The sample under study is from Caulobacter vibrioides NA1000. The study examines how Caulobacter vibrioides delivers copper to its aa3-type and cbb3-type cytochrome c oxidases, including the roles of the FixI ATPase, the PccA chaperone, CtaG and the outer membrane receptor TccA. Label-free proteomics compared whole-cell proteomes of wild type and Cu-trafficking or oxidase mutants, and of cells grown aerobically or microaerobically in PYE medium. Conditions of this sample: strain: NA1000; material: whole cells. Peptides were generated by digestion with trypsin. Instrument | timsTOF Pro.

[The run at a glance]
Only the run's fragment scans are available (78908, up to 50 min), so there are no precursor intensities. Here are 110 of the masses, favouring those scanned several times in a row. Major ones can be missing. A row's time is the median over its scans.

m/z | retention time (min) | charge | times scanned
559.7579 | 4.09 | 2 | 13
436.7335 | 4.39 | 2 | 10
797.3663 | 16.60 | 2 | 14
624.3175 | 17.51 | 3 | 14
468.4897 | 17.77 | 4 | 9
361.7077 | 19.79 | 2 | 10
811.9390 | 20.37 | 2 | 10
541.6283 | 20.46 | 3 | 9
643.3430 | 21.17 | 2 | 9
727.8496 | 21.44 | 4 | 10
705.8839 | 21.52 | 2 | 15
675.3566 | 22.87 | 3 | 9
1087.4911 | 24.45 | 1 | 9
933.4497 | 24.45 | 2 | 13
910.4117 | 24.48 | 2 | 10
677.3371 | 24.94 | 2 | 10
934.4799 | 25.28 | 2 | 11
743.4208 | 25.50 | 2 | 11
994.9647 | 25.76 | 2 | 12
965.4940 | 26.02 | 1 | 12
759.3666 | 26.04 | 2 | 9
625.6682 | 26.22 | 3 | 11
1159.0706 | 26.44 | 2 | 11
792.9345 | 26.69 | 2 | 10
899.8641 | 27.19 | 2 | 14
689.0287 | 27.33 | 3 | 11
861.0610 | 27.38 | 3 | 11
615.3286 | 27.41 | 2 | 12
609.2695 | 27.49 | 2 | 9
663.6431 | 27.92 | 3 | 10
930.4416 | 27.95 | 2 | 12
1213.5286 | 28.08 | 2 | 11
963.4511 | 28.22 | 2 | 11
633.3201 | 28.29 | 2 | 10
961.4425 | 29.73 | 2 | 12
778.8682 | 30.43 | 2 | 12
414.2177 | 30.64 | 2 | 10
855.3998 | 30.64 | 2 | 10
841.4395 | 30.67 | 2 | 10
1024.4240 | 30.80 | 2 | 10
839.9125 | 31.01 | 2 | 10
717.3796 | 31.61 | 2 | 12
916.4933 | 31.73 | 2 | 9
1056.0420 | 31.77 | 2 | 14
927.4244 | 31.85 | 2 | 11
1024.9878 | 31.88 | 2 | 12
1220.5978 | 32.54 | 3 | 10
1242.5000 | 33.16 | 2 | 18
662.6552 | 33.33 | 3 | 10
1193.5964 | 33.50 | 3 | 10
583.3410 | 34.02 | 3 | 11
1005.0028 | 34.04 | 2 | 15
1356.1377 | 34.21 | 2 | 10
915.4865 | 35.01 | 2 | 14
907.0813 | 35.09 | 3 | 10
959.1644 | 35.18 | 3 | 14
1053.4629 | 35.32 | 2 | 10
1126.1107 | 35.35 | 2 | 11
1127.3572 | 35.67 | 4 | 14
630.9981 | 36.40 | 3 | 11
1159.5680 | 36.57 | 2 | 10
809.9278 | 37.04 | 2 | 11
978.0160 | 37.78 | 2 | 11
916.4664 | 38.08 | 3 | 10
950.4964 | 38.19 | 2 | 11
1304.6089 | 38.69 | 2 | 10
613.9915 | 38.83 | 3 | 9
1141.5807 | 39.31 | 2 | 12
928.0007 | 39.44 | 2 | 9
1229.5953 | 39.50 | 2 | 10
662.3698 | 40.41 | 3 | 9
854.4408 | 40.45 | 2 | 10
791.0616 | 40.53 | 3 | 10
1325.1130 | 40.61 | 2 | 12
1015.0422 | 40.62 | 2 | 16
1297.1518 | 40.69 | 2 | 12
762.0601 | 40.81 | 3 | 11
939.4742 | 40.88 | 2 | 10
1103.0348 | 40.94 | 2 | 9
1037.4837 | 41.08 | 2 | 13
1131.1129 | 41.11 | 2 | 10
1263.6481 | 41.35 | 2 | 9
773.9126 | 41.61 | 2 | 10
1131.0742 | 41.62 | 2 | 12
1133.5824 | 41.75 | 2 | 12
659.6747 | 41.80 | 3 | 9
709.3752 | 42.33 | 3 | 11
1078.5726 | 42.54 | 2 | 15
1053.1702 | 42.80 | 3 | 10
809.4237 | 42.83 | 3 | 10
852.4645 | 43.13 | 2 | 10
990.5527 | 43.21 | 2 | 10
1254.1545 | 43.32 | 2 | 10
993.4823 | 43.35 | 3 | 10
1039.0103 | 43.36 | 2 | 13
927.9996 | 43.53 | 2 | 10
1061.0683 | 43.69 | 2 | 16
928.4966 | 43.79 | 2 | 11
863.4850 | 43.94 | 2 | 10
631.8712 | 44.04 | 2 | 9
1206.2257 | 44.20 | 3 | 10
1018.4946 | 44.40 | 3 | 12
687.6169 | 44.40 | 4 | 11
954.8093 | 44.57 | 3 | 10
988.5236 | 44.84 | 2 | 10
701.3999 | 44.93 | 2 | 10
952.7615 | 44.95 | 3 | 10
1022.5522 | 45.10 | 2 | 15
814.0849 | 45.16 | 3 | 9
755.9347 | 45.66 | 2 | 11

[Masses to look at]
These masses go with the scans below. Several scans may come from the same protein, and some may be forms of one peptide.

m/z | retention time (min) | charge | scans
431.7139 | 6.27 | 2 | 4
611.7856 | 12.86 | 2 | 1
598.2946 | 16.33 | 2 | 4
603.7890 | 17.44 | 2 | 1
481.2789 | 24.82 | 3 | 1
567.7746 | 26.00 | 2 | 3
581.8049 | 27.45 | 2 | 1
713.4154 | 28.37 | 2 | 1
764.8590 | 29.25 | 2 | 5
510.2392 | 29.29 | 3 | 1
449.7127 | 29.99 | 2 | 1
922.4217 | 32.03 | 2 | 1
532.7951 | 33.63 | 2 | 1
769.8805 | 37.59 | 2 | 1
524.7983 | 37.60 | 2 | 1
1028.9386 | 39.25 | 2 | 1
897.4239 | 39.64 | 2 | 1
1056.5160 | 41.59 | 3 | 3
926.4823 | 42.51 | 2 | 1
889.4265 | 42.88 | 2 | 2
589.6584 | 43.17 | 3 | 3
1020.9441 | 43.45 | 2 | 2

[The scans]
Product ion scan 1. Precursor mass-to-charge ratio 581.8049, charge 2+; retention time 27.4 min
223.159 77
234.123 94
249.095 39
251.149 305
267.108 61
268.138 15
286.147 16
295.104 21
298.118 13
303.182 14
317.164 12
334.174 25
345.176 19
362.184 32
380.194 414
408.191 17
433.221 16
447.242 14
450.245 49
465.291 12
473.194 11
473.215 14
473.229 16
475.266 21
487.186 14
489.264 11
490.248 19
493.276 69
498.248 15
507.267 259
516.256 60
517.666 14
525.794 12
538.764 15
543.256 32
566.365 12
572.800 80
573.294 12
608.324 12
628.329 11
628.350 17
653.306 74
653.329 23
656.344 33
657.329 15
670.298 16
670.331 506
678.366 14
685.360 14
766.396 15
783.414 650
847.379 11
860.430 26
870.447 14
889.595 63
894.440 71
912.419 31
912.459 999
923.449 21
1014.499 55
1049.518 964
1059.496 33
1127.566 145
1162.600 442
Marked peaks:
| m/z | ion |
|---|---|
| 303.182 | y2 |
| 450.245 | y3 |
| 507.267 | y4 |
| 670.331 | y5 |
| 783.414 | y6 |
| 912.459 | y7 |
| 1049.518 | y8 |
| 251.149 | b2 |
| 380.194 | b3 |
| 493.276 | b4 |
| 656.344 | b5 |
| 860.430 | b7 |
| 286.147 | y2-17 |
| 433.221 | y3-17 |
| 653.306 | y5-17 |
| 766.396 | y6-17 |
| 894.440 | y7-18 |
| 516.256 | y8-18^2+ |
| 362.184 | b3-18 |
| 475.266 | b4-18 |
| 223.159 | a2 |
| 572.800 | precursor-18^2+ |
| 573.294 | precursor-17^2+ |
| 1162.600 | precursor |
| 267.108 | internal HE |
| 334.174 | internal LYG |
| 543.256 | internal HELY |
Candidates, best first:
1. LHELYGFQR (0.99)

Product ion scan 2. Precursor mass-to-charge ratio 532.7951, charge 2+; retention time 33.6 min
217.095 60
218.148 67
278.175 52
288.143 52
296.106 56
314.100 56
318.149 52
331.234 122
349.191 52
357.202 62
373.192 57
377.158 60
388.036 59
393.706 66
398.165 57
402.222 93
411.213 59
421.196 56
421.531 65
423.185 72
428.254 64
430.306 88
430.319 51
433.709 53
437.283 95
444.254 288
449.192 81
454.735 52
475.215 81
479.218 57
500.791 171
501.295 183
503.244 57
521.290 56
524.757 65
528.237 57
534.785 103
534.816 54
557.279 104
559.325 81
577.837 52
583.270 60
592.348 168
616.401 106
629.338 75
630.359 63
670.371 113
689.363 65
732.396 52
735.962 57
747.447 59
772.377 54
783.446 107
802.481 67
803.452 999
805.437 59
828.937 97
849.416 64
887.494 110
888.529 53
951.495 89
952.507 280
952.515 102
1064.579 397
Marked peaks:
| m/z | ion |
|---|---|
| 218.148 | y2 |
| 331.234 | y3 |
| 430.306 | y4 |
| 616.401 | y6 |
| 747.447 | y7 |
| 951.495 | y9 |
| 318.149 | b3 |
| 449.192 | b4 |
| 783.446 | b8-64 |
| 421.196 | a4 |
| 1064.579 | precursor |
Candidates, best first:
1. IM[Oxidation]GMSVVLAK (0.80)
2. IMGM[Oxidation]SVVLAK (0.10)

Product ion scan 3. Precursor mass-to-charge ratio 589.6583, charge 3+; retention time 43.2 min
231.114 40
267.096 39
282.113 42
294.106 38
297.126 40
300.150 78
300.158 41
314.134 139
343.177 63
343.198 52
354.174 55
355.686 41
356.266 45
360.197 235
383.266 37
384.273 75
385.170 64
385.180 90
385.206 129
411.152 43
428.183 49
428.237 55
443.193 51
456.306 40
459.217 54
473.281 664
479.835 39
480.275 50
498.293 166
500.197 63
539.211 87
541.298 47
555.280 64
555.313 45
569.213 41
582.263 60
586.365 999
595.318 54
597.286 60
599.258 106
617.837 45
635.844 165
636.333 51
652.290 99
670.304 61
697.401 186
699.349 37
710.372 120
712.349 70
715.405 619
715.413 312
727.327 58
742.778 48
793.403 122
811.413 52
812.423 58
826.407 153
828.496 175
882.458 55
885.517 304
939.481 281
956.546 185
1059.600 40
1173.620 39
Marked peaks:
| m/z | ion |
|---|---|
| 360.197 | y3 |
| 473.281 | y4 |
| 586.365 | y5 |
| 715.413 | y6 |
| 828.496 | y7 |
| 885.517 | y8 |
| 956.546 | y9 |
| 383.266 | b4 |
| 498.293 | b5 |
| 710.372 | b7 |
| 811.413 | b8 |
| 882.458 | b9 |
| 939.481 | b10 |
| 343.177 | y3-17 |
| 697.401 | y6-18 |
| 793.403 | b8-18 |
| 300.158 | internal GLE |
| 314.134 | internal PDT |
| 343.198 | internal TAGL |
| 385.170 | internal PDTA |
| 385.206 | internal VGLD |
| 555.280 | internal PDTAGL |
Candidates, best first:
1. LVGLDPDTAGLEIINAR (0.99)

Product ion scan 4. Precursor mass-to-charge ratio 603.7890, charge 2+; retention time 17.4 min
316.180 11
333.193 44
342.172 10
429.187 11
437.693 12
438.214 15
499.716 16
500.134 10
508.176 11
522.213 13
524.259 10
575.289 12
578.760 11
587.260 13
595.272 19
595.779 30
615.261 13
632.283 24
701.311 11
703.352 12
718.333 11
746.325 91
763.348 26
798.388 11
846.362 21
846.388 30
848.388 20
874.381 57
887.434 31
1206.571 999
Marked peaks:
| m/z | ion |
|---|---|
| 333.193 | y2 |
| 575.289 | y4 |
| 763.348 | y6 |
| 632.283 | b6 |
| 746.325 | b7 |
| 874.381 | b8 |
| 437.693 | b8^2+ |
| 615.261 | b6-17 |
| 429.187 | b8-17^2+ |
| 522.213 | b9-17^2+ |
| 718.333 | a7 |
| 846.388 | a8 |
| 595.272 | precursor-17^2+ |
| 1206.571 | precursor |
Candidates, best first:
1. GRTEGMNQWK (0.90)

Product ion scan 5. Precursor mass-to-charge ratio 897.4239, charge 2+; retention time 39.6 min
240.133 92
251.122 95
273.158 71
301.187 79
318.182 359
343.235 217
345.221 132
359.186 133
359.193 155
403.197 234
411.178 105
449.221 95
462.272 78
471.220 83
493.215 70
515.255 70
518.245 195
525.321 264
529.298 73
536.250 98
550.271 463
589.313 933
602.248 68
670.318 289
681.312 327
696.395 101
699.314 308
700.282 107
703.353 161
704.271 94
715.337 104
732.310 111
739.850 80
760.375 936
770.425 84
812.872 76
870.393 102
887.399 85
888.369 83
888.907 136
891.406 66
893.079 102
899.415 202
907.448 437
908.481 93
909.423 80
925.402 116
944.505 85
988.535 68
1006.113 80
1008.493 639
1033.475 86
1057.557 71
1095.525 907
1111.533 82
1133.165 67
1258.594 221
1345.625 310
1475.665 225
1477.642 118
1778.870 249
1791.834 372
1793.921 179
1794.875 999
Marked peaks:
| m/z | ion |
|---|---|
| 345.221 | y3 |
| 589.313 | y5 |
| 703.353 | y6 |
| 760.375 | y7 |
| 907.448 | y8 |
| 1008.493 | y9 |
| 1095.525 | y10 |
| 1258.594 | y11 |
| 1345.625 | y12 |
| 318.182 | b3 |
| 449.221 | b4 |
| 536.250 | b5 |
| 699.314 | b6 |
| 887.399 | b8 |
| 518.245 | b5-18 |
| 681.312 | b6-18 |
| 888.907 | precursor-17^2+ |
Candidates, best first:
1. VAFMSYSTFGNPM[Oxidation]GLR (0.99)

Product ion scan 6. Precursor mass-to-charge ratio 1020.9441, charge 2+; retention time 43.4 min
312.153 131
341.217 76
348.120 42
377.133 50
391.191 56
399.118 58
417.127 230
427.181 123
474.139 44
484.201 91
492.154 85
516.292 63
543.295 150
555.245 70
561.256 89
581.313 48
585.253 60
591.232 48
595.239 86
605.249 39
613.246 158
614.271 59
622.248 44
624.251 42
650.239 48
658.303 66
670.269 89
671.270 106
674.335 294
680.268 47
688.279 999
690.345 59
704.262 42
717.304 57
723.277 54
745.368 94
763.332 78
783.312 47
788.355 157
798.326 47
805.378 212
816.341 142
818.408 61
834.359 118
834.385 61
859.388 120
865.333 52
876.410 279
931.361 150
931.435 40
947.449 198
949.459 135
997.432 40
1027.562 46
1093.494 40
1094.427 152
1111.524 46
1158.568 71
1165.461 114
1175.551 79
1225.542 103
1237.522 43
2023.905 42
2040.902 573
Marked peaks:
| m/z | ion |
|---|---|
| 377.133 | y4 |
| 492.154 | y5 |
| 591.232 | y6 |
| 688.279 | y7 |
| 816.341 | y8 |
| 931.361 | y9 |
| 1094.427 | y10 |
| 1165.461 | y11 |
| 341.217 | b3 |
| 543.295 | b5 |
| 674.335 | b6 |
| 805.378 | b7 |
| 876.410 | b8 |
| 947.449 | b9 |
| 1225.542 | b11 |
| 474.139 | y5-18 |
| 670.269 | y7-18 |
| 798.326 | y8-18 |
| 788.355 | b7-17 |
| 859.388 | b8-17 |
| 1093.494 | b10-17 |
| 312.153 | internal PVD |
| 417.127 | internal DDGE |
| 427.181 | internal PVDD |
| 484.201 | internal PVDDG |
| 613.246 | internal PVDDGE |
Candidates, best first:
1. ILNMAMMAAYDQPVDDGEG (0.99)

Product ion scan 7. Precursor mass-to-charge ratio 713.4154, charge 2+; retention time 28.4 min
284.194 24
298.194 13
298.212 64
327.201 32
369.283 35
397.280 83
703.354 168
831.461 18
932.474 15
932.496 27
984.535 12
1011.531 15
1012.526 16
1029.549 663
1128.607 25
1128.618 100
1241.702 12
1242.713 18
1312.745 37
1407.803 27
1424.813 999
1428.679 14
Marked peaks:
| m/z | ion |
|---|---|
| 703.354 | y6 |
| 932.496 | y8 |
| 1029.549 | y9 |
| 1128.618 | y10 |
| 1241.702 | y11 |
| 1312.745 | y12 |
| 298.212 | b3 |
| 397.280 | b4 |
| 1011.531 | y9-18 |
| 1012.526 | y9-17 |
| 369.283 | a4 |
| 284.194 | internal AIV |
| 327.201 | internal PTK |
| 1242.713 | y11 13C |
Candidates, best first:
1. IAIVPTKPMATQR (0.99)

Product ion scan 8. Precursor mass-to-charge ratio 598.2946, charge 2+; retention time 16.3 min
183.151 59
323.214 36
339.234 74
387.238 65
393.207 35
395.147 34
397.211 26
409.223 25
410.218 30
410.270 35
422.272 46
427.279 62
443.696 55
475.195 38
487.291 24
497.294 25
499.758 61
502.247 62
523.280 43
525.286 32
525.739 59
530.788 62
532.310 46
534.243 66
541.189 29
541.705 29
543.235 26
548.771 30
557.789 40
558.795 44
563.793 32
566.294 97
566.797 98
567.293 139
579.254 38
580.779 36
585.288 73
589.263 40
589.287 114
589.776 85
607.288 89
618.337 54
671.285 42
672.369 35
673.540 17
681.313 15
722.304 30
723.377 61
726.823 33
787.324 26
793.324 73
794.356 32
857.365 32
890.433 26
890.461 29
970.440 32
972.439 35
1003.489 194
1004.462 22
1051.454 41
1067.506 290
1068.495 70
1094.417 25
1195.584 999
Marked peaks:
| m/z | ion |
|---|---|
| 409.223 | y3 |
| 671.285 | y5 |
| 970.440 | y8 |
| 534.243 | y9^2+ |
| 339.234 | b3 |
| 410.270 | b4 |
| 607.288 | y5-64 |
| 1003.489 | y9-64 |
| 502.247 | y9-64^2+ |
| 525.739 | y9-17^2+ |
| 566.294 | precursor-64^2+ |
| 589.287 | precursor-18^2+ |
| 589.776 | precursor-17^2+ |
| 1195.584 | precursor |
| 566.797 | precursor-64^2+ 13C |
Candidates, best first:
1. KPIADM[Oxidation]DAYR (0.90)

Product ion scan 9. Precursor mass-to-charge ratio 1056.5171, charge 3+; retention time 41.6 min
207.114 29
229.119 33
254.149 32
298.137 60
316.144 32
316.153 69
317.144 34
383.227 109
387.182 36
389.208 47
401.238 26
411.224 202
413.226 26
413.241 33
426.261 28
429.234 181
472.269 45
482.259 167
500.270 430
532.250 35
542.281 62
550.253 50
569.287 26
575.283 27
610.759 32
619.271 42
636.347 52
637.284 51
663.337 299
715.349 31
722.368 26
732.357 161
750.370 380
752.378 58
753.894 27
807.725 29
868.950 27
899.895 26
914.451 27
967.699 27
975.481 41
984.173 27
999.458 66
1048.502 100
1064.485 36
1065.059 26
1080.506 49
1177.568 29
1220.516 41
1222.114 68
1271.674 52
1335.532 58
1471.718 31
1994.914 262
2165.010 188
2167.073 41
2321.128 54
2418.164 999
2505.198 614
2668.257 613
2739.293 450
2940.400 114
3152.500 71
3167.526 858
Marked peaks:
| m/z | ion |
|---|---|
| 1220.516 | y10 |
| 610.759 | y10^2+ |
| 1335.532 | y11 |
| 899.895 | y16^2+ |
| 1994.914 | y18 |
| 2165.010 | y20 |
| 2321.128 | y22 |
| 2418.164 | y23 |
| 2505.198 | y24 |
| 2668.257 | y25 |
| 2739.293 | y26 |
| 229.119 | b2 |
| 316.153 | b3 |
| 429.234 | b4 |
| 500.270 | b5 |
| 663.337 | b6 |
| 750.370 | b7 |
| 753.894 | b15^2+ |
| 298.137 | b3-18 |
| 411.224 | b4-18 |
| 482.259 | b5-18 |
| 732.357 | b7-18 |
| 401.238 | a4 |
| 722.368 | a7 |
| 3167.526 | precursor |
| 254.149 | internal PGV |
Candidates, best first:
1. DLSLAYSPGVAVPVHAIAADPDM[Oxidation]AYEYTSK (0.90)

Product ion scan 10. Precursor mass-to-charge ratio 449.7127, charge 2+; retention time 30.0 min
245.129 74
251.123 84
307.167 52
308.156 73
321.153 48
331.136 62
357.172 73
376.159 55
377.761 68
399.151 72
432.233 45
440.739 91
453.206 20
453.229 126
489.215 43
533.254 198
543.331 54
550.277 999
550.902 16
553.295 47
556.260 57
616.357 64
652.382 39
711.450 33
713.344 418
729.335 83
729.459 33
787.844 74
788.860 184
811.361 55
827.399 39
Marked peaks:
| m/z | ion |
|---|---|
| 453.229 | y3 |
| 550.277 | y4 |
| 713.344 | y5 |
| 357.172 | y5^2+ |
| 827.399 | y6 |
| 533.254 | y4-17 |
| 331.136 | b3-18 |
| 321.153 | a3 |
| 245.129 | internal PF |
Candidates, best first:
1. ANYPFMR (0.90)

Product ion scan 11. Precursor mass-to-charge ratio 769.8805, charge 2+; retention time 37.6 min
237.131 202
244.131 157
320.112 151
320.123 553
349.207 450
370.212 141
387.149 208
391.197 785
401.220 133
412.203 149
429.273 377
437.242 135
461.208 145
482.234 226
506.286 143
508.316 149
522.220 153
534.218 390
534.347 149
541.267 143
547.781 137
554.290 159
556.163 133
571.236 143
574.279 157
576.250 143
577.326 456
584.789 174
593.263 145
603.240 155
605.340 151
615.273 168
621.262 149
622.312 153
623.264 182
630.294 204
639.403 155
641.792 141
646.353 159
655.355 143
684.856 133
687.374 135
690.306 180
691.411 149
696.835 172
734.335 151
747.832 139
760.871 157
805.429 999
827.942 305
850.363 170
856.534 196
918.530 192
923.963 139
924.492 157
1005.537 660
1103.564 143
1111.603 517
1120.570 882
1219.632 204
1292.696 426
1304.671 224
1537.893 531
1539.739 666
Marked peaks:
| m/z | ion |
|---|---|
| 349.207 | y3 |
| 805.429 | y7 |
| 1005.537 | y9 |
| 1120.570 | y10 |
| 1219.632 | y11 |
| 320.123 | b3 |
| 534.218 | b5 |
| 734.335 | b7 |
| 603.240 | b6-18 |
| 760.871 | precursor-18^2+ |
| 387.149 | internal GDVD |
Candidates, best first:
1. FGDVDSIDIEVTTK (0.99)

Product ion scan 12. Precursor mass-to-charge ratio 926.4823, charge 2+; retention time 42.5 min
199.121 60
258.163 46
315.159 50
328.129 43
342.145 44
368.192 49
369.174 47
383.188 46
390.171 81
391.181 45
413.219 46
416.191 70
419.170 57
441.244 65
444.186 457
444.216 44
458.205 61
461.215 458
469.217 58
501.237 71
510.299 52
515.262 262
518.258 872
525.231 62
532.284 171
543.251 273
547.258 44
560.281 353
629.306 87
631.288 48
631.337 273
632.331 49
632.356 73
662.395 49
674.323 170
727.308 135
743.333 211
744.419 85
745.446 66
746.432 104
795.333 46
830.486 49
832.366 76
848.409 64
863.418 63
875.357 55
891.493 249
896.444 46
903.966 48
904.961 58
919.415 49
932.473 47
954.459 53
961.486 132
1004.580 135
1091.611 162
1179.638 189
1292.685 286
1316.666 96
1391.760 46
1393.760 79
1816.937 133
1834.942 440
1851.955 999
Marked peaks:
| m/z | ion |
|---|---|
| 518.258 | y4 |
| 631.337 | y5 |
| 744.419 | y6 |
| 891.493 | y7 |
| 1004.580 | y8 |
| 1091.611 | y9 |
| 1292.685 | y11 |
| 1391.760 | y12 |
| 461.215 | b5 |
| 560.281 | b6 |
| 674.323 | b7 |
| 961.486 | b10 |
| 501.237 | y4-17 |
| 444.186 | b5-17 |
| 543.251 | b6-17 |
| 532.284 | a6 |
| 1851.955 | precursor |
Candidates, best first:
1. AGANFVNSSLFLINEQK (0.99)

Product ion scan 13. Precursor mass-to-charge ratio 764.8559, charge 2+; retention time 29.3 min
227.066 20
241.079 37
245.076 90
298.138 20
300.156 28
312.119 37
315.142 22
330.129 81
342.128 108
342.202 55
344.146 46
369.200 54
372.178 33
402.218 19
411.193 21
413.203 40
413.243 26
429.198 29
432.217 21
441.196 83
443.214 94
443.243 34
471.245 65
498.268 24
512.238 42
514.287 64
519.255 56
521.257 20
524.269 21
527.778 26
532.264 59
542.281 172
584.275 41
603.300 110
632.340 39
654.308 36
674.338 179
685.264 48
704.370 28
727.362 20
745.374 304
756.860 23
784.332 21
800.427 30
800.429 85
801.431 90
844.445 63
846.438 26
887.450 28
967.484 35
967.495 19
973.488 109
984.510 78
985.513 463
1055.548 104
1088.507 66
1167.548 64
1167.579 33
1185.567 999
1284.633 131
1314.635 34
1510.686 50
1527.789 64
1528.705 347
Marked peaks:
| m/z | ion |
|---|---|
| 369.200 | y3 |
| 532.264 | y4 |
| 603.300 | y5 |
| 674.338 | y6 |
| 745.374 | y7 |
| 844.445 | y8 |
| 973.488 | y9 |
| 1088.507 | y10 |
| 1185.567 | y11 |
| 1284.633 | y12 |
| 245.076 | b2 |
| 344.146 | b3 |
| 441.196 | b4 |
| 685.264 | b6 |
| 784.332 | b7 |
| 1167.548 | y11-18 |
| 227.066 | b2-18 |
| 413.203 | a4 |
| 1528.705 | precursor |
| 300.156 | internal EVA |
| 342.128 | internal PDE |
| 512.238 | internal PDEVA |
Candidates, best first:
1. EDVPDEVAAAYHGR (0.99)
Probable second peptide in the scan: VLEEAPSPALSAEGR, 2+, precursor 763.40. Ions: b3 342.202, y4 432.217, b4 471.245, y5 519.255, b5 542.281, y6 632.340, y8 800.427, y10 984.510, y11 1055.548

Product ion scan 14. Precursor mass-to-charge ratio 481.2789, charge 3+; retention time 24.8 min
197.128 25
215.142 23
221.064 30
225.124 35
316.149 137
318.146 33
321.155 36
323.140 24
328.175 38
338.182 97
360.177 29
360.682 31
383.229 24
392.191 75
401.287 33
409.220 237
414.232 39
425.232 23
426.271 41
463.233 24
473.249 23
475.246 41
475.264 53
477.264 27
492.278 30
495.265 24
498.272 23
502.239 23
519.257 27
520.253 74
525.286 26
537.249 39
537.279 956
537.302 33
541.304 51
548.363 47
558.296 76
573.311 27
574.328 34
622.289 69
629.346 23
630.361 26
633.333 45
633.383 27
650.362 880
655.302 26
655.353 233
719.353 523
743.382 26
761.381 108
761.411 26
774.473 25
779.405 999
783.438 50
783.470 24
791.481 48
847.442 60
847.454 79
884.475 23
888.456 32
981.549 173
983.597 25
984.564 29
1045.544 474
Marked peaks:
| m/z | ion |
|---|---|
| 475.264 | y4 |
| 622.289 | y5 |
| 719.353 | y6 |
| 360.177 | y6^2+ |
| 847.442 | y7 |
| 1045.544 | y9 |
| 629.346 | y11^2+ |
| 558.296 | y5-64 |
| 655.353 | y6-64 |
| 783.438 | y7-64 |
| 981.549 | y9-64 |
Candidates, best first:
1. IAIVPTKPM[Oxidation]ATQR (0.99)

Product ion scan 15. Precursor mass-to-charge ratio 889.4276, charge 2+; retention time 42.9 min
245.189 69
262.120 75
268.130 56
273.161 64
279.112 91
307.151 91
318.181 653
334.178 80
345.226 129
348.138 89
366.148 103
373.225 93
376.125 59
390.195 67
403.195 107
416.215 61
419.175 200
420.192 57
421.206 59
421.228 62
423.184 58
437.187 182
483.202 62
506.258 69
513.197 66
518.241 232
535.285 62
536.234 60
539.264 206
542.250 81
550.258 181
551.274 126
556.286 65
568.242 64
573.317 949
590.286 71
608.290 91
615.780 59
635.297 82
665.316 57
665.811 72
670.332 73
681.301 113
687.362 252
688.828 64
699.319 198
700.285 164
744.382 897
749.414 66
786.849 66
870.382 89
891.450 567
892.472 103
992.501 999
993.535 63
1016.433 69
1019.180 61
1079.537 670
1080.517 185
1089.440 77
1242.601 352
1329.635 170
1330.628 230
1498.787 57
Compared with scan 5, this peptide measures about 15.99 Da lighter. Shared peaks include scan 5's b3, b6 and y3. Moved by the same mass: scan 5's y5 to 573.317, y6 to 687.362, y7 to 744.382, y8 to 891.450, y9 to 992.501.
Marked peaks:
| m/z | ion |
|---|---|
| 345.226 | y3 |
| 573.317 | y5 |
| 687.362 | y6 |
| 744.382 | y7 |
| 891.450 | y8 |
| 992.501 | y9 |
| 1079.537 | y10 |
| 1242.601 | y11 |
| 1329.635 | y12 |
| 665.316 | y12^2+ |
| 318.181 | b3 |
| 699.319 | b6 |
| 556.286 | y5-17 |
| 670.332 | y6-17 |
| 518.241 | b5-18 |
| 681.301 | b6-18 |
| 348.138 | internal FMS-18 |
| 366.148 | internal FMS |
| 420.192 | internal TFGN |
| 437.187 | internal AFMS |
| 1330.628 | y12 13C |
Candidates, best first:
1. VAFMSYSTFGNPMGLR (0.99)

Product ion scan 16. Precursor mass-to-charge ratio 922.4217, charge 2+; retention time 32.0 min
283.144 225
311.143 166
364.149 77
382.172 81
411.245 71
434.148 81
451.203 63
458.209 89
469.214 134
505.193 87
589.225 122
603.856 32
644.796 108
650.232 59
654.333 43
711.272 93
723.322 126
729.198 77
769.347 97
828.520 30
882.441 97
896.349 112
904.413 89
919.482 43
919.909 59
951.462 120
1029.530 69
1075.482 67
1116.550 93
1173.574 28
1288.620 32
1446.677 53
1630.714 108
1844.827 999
Marked peaks:
| m/z | ion |
|---|---|
| 411.245 | y3 |
| 654.333 | y5 |
| 769.347 | y6 |
| 882.441 | y7 |
| 1029.530 | y8 |
| 1116.550 | y9 |
| 1173.574 | y10 |
| 644.796 | y11^2+ |
| 311.143 | b2 |
| 382.172 | b3 |
| 469.214 | b4 |
| 1075.482 | b10 |
| 723.322 | y13-17^2+ |
| 451.203 | b4-18 |
| 283.144 | a2 |
Candidates, best first:
1. YFASSDGSFIDQDVHR (0.99)

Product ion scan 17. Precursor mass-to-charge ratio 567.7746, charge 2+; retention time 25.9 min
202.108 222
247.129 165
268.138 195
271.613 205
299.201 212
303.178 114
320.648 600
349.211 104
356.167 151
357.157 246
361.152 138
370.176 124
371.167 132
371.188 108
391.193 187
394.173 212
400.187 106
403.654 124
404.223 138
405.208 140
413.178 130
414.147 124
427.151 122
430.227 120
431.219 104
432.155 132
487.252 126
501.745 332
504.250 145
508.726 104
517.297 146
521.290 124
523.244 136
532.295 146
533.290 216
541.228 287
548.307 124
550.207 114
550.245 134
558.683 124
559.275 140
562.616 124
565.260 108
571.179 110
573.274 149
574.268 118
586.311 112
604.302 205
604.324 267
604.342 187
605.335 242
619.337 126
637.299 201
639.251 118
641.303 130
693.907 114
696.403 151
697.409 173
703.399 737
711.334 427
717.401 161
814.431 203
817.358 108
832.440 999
Marked peaks:
| m/z | ion |
|---|---|
| 517.297 | y4 |
| 604.324 | y5 |
| 703.399 | y6 |
| 832.440 | y7 |
| 432.155 | b4 |
| 586.311 | y5-18 |
| 814.431 | y7-18 |
| 501.745 | y9-18^2+ |
| 414.147 | b4-18 |
Candidates, best first:
1. NGMEVSLQEK (0.90)

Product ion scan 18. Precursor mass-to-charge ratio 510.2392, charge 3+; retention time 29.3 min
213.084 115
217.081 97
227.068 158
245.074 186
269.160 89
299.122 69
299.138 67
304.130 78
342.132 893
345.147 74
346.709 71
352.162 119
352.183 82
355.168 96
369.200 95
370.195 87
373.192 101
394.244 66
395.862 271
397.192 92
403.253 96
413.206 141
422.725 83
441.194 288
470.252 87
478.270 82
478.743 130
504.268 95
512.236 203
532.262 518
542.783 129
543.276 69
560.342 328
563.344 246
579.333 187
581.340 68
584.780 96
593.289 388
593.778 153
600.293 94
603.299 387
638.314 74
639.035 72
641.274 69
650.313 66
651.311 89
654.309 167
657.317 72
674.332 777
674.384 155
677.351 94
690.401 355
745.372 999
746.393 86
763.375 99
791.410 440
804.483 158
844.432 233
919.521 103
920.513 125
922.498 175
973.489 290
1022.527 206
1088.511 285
Same neutral mass as scan 13, in a different charge state and at about the same time. Shared peaks include scan 13's y3, y4, y5, y6, y7, y8, y9 and y10.
Marked peaks:
| m/z | ion |
|---|---|
| 369.200 | y3 |
| 532.262 | y4 |
| 603.299 | y5 |
| 674.332 | y6 |
| 745.372 | y7 |
| 373.192 | y7^2+ |
| 844.432 | y8 |
| 422.725 | y8^2+ |
| 973.489 | y9 |
| 1088.511 | y10 |
| 593.289 | y11^2+ |
| 395.862 | y11^3+ |
| 245.074 | b2 |
| 441.194 | b4 |
| 657.317 | y6-17 |
| 584.780 | y11-17^2+ |
| 227.068 | b2-18 |
| 217.081 | a2 |
| 413.206 | a4 |
| 342.132 | internal PDE |
| 512.236 | internal PDEVA |
Candidates, best first:
1. EDVPDEVAAAYHGR (0.99)

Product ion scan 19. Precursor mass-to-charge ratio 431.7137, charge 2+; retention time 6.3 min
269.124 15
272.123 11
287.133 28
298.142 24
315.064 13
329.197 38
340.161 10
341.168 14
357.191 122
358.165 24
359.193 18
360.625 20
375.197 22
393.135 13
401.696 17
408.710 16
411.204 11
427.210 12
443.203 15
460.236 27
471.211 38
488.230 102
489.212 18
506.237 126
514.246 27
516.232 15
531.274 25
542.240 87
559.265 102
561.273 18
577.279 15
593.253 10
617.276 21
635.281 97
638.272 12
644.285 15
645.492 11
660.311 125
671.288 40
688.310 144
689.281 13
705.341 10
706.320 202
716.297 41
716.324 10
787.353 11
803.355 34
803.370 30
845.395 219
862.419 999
Marked peaks:
| m/z | ion |
|---|---|
| 375.197 | y3 |
| 506.237 | y4 |
| 635.281 | y5 |
| 706.320 | y6 |
| 357.191 | b3 |
| 488.230 | b4 |
| 559.265 | b5 |
| 688.310 | b6 |
| 287.133 | y2-17 |
| 489.212 | y4-17 |
| 617.276 | y5-18 |
| 689.281 | y6-17 |
| 340.161 | b3-17 |
| 542.240 | b5-17 |
| 671.288 | b6-17 |
| 329.197 | a3 |
| 460.236 | a4 |
| 531.274 | a5 |
| 660.311 | a6 |
| 862.419 | precursor |
Candidates, best first:
1. RAEMAER (0.85)

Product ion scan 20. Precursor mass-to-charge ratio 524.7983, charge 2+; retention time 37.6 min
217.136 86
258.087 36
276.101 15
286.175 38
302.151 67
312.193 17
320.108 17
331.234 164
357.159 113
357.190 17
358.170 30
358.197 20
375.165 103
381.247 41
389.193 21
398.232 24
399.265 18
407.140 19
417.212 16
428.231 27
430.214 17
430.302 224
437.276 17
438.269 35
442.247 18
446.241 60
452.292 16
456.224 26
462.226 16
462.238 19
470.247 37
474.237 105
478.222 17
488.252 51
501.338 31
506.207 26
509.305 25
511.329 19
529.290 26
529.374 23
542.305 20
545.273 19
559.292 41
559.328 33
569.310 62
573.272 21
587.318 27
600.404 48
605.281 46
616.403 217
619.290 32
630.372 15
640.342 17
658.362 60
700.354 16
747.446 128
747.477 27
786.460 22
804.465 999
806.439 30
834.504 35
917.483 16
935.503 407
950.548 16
Marked peaks:
| m/z | ion |
|---|---|
| 331.234 | y3 |
| 430.302 | y4 |
| 529.374 | y5 |
| 616.403 | y6 |
| 747.446 | y7 |
| 804.465 | y8 |
| 935.503 | y9 |
| 302.151 | b3 |
| 619.290 | b6 |
| 786.460 | y8-18 |
| 917.483 | y9-18 |
| 700.354 | b7-18 |
| 217.136 | a2 |
| 276.101 | internal GMS |
| 286.175 | internal SVV |
| 320.108 | internal MGM |
| 407.140 | internal MGMS |
Candidates, best first:
1. IMGMSVVLAK (0.99)
Probable second peptide in the scan: TDSFVQILK, 2+, precursor 525.79. Ions: y4 501.338, y5 600.404, y6 747.477, y7 834.504

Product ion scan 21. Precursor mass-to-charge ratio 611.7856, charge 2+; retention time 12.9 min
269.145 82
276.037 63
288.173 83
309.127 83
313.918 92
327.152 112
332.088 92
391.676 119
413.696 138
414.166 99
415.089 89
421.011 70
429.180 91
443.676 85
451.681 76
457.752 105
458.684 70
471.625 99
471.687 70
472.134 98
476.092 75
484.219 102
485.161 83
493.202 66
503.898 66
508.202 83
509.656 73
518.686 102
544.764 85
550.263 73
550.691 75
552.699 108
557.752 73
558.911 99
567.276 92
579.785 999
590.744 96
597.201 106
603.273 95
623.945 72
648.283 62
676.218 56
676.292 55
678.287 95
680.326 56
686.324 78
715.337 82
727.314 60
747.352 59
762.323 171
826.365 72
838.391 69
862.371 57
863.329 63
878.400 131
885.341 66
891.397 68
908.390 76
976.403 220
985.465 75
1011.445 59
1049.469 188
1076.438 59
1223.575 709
Marked peaks:
| m/z | ion |
|---|---|
| 908.390 | y7 |
| 648.283 | b6 |
| 762.323 | b7 |
| 1076.438 | b9 |
| 484.219 | b5-17 |
| 579.785 | precursor-64^2+ |
| 603.273 | precursor-17^2+ |
Candidates, best first:
1. GRTEGM[Oxidation]NQWK (0.90)

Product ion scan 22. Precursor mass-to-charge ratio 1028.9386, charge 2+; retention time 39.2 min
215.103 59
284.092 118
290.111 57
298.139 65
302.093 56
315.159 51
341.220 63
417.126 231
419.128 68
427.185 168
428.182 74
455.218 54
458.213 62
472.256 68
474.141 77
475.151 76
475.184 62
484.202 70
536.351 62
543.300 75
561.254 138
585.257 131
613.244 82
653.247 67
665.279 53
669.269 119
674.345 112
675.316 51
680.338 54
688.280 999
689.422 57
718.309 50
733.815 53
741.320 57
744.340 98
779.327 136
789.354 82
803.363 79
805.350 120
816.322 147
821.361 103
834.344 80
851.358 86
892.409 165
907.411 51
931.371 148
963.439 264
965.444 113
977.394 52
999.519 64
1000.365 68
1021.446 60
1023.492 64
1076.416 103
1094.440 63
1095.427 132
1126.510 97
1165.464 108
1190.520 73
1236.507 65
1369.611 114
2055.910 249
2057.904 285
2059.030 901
Against scan 6, this peptide measures about 15.99 Da heavier. The peaks in common include that scan's b3, b5, b6, y7, y9, y10 and y11. Moved by the same mass: that scan's b7 to 821.361, b8 to 892.409, b9 to 963.439.
Marked peaks:
| m/z | ion |
|---|---|
| 688.280 | y7 |
| 816.322 | y8 |
| 931.371 | y9 |
| 1094.440 | y10 |
| 1165.464 | y11 |
| 1236.507 | y12 |
| 341.220 | b3 |
| 472.256 | b4 |
| 543.300 | b5 |
| 674.345 | b6 |
| 821.361 | b7 |
| 892.409 | b8 |
| 963.439 | b9 |
| 1126.510 | b10 |
| 1369.611 | b12 |
| 474.141 | y5-18 |
| 1076.416 | y10-18 |
| 803.363 | b7-18 |
| 417.126 | internal DDGE |
| 427.185 | internal PVDD |
| 484.202 | internal PVDDG |
| 613.244 | internal PVDDGE |
Candidates, best first:
1. ILNMAMM[Oxidation]AAYDQPVDDGEG (0.85)
2. ILNMAM[Oxidation]MAAYDQPVDDGEG (0.15)

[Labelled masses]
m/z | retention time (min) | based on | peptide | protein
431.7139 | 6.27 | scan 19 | RAEMAER | atpF
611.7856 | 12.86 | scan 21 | GRTEGM[Oxidation]NQWK | NADP-dependent malic enzyme (A0A0H3CFK2)
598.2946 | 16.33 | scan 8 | KPIADM[Oxidation]DAYR | NADP-dependent malic enzyme (A0A0H3CFK2)
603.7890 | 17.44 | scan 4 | GRTEGMNQWK | NADP-dependent malic enzyme (A0A0H3CFK2)
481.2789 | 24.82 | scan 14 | IAIVPTKPM[Oxidation]ATQR | NADP-dependent malic enzyme (A0A0H3CFK2)
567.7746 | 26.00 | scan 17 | NGMEVSLQEK | Zinc metalloprotease (A0A0H3CAA6)
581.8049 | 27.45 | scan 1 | LHELYGFQR | flmH
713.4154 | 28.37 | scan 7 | IAIVPTKPMATQR | NADP-dependent malic enzyme (A0A0H3CFK2)
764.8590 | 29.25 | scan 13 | EDVPDEVAAAYHGR | NADP-dependent malic enzyme (A0A0H3CFK2)
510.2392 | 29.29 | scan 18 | EDVPDEVAAAYHGR | NADP-dependent malic enzyme (A0A0H3CFK2)
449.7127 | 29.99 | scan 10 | ANYPFMR | NADP-dependent malic enzyme (A0A0H3CFK2)
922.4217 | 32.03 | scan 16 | YFASSDGSFIDQDVHR | Zinc metalloprotease (A0A0H3CAA6)
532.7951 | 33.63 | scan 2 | IM[Oxidation]GMSVVLAK (site uncertain) | NADP-dependent malic enzyme (A0A0H3CFK2)
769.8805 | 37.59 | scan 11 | FGDVDSIDIEVTTK | NADP-dependent malic enzyme (A0A0H3CFK2)
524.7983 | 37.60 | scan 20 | IMGMSVVLAK | NADP-dependent malic enzyme (A0A0H3CFK2)
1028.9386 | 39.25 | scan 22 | ILNMAMM[Oxidation]AAYDQPVDDGEG (site uncertain) | NADP-dependent malic enzyme (A0A0H3CFK2)
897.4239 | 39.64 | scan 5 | VAFMSYSTFGNPM[Oxidation]GLR | NADP-dependent malic enzyme (A0A0H3CFK2)
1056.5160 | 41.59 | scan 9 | DLSLAYSPGVAVPVHAIAADPDM[Oxidation]AYEYTSK | NADP-dependent malic enzyme (A0A0H3CFK2)
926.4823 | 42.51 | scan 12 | AGANFVNSSLFLINEQK | Zinc metalloprotease (A0A0H3CAA6)
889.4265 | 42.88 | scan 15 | VAFMSYSTFGNPMGLR | NADP-dependent malic enzyme (A0A0H3CFK2)
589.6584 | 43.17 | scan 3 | LVGLDPDTAGLEIINAR | NADP-dependent malic enzyme (A0A0H3CFK2)
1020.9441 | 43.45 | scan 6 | ILNMAMMAAYDQPVDDGEG | NADP-dependent malic enzyme (A0A0H3CFK2)

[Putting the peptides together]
- Scans 2, 3, 4, 5, 6, 7, 8, 9, 10, 11, 13, 14, 15, 18, 20, 21 and 22: 11 peptides of NADP-dependent malic enzyme (CCNA_03663, A0A0H3CFK2). These scans cover residues 31-73, 111-124, 238-247, 366-379, 417-426, 494-510, 587-596, 636-651, 687-693 and 748-766 of its 766 residues.
- Scans 12, 16 and 17: 3 peptides of Zinc metalloprotease (CCNA_02914, A0A0H3CAA6). These scans cover residues 154-163 and 177-209 of its 543 residues.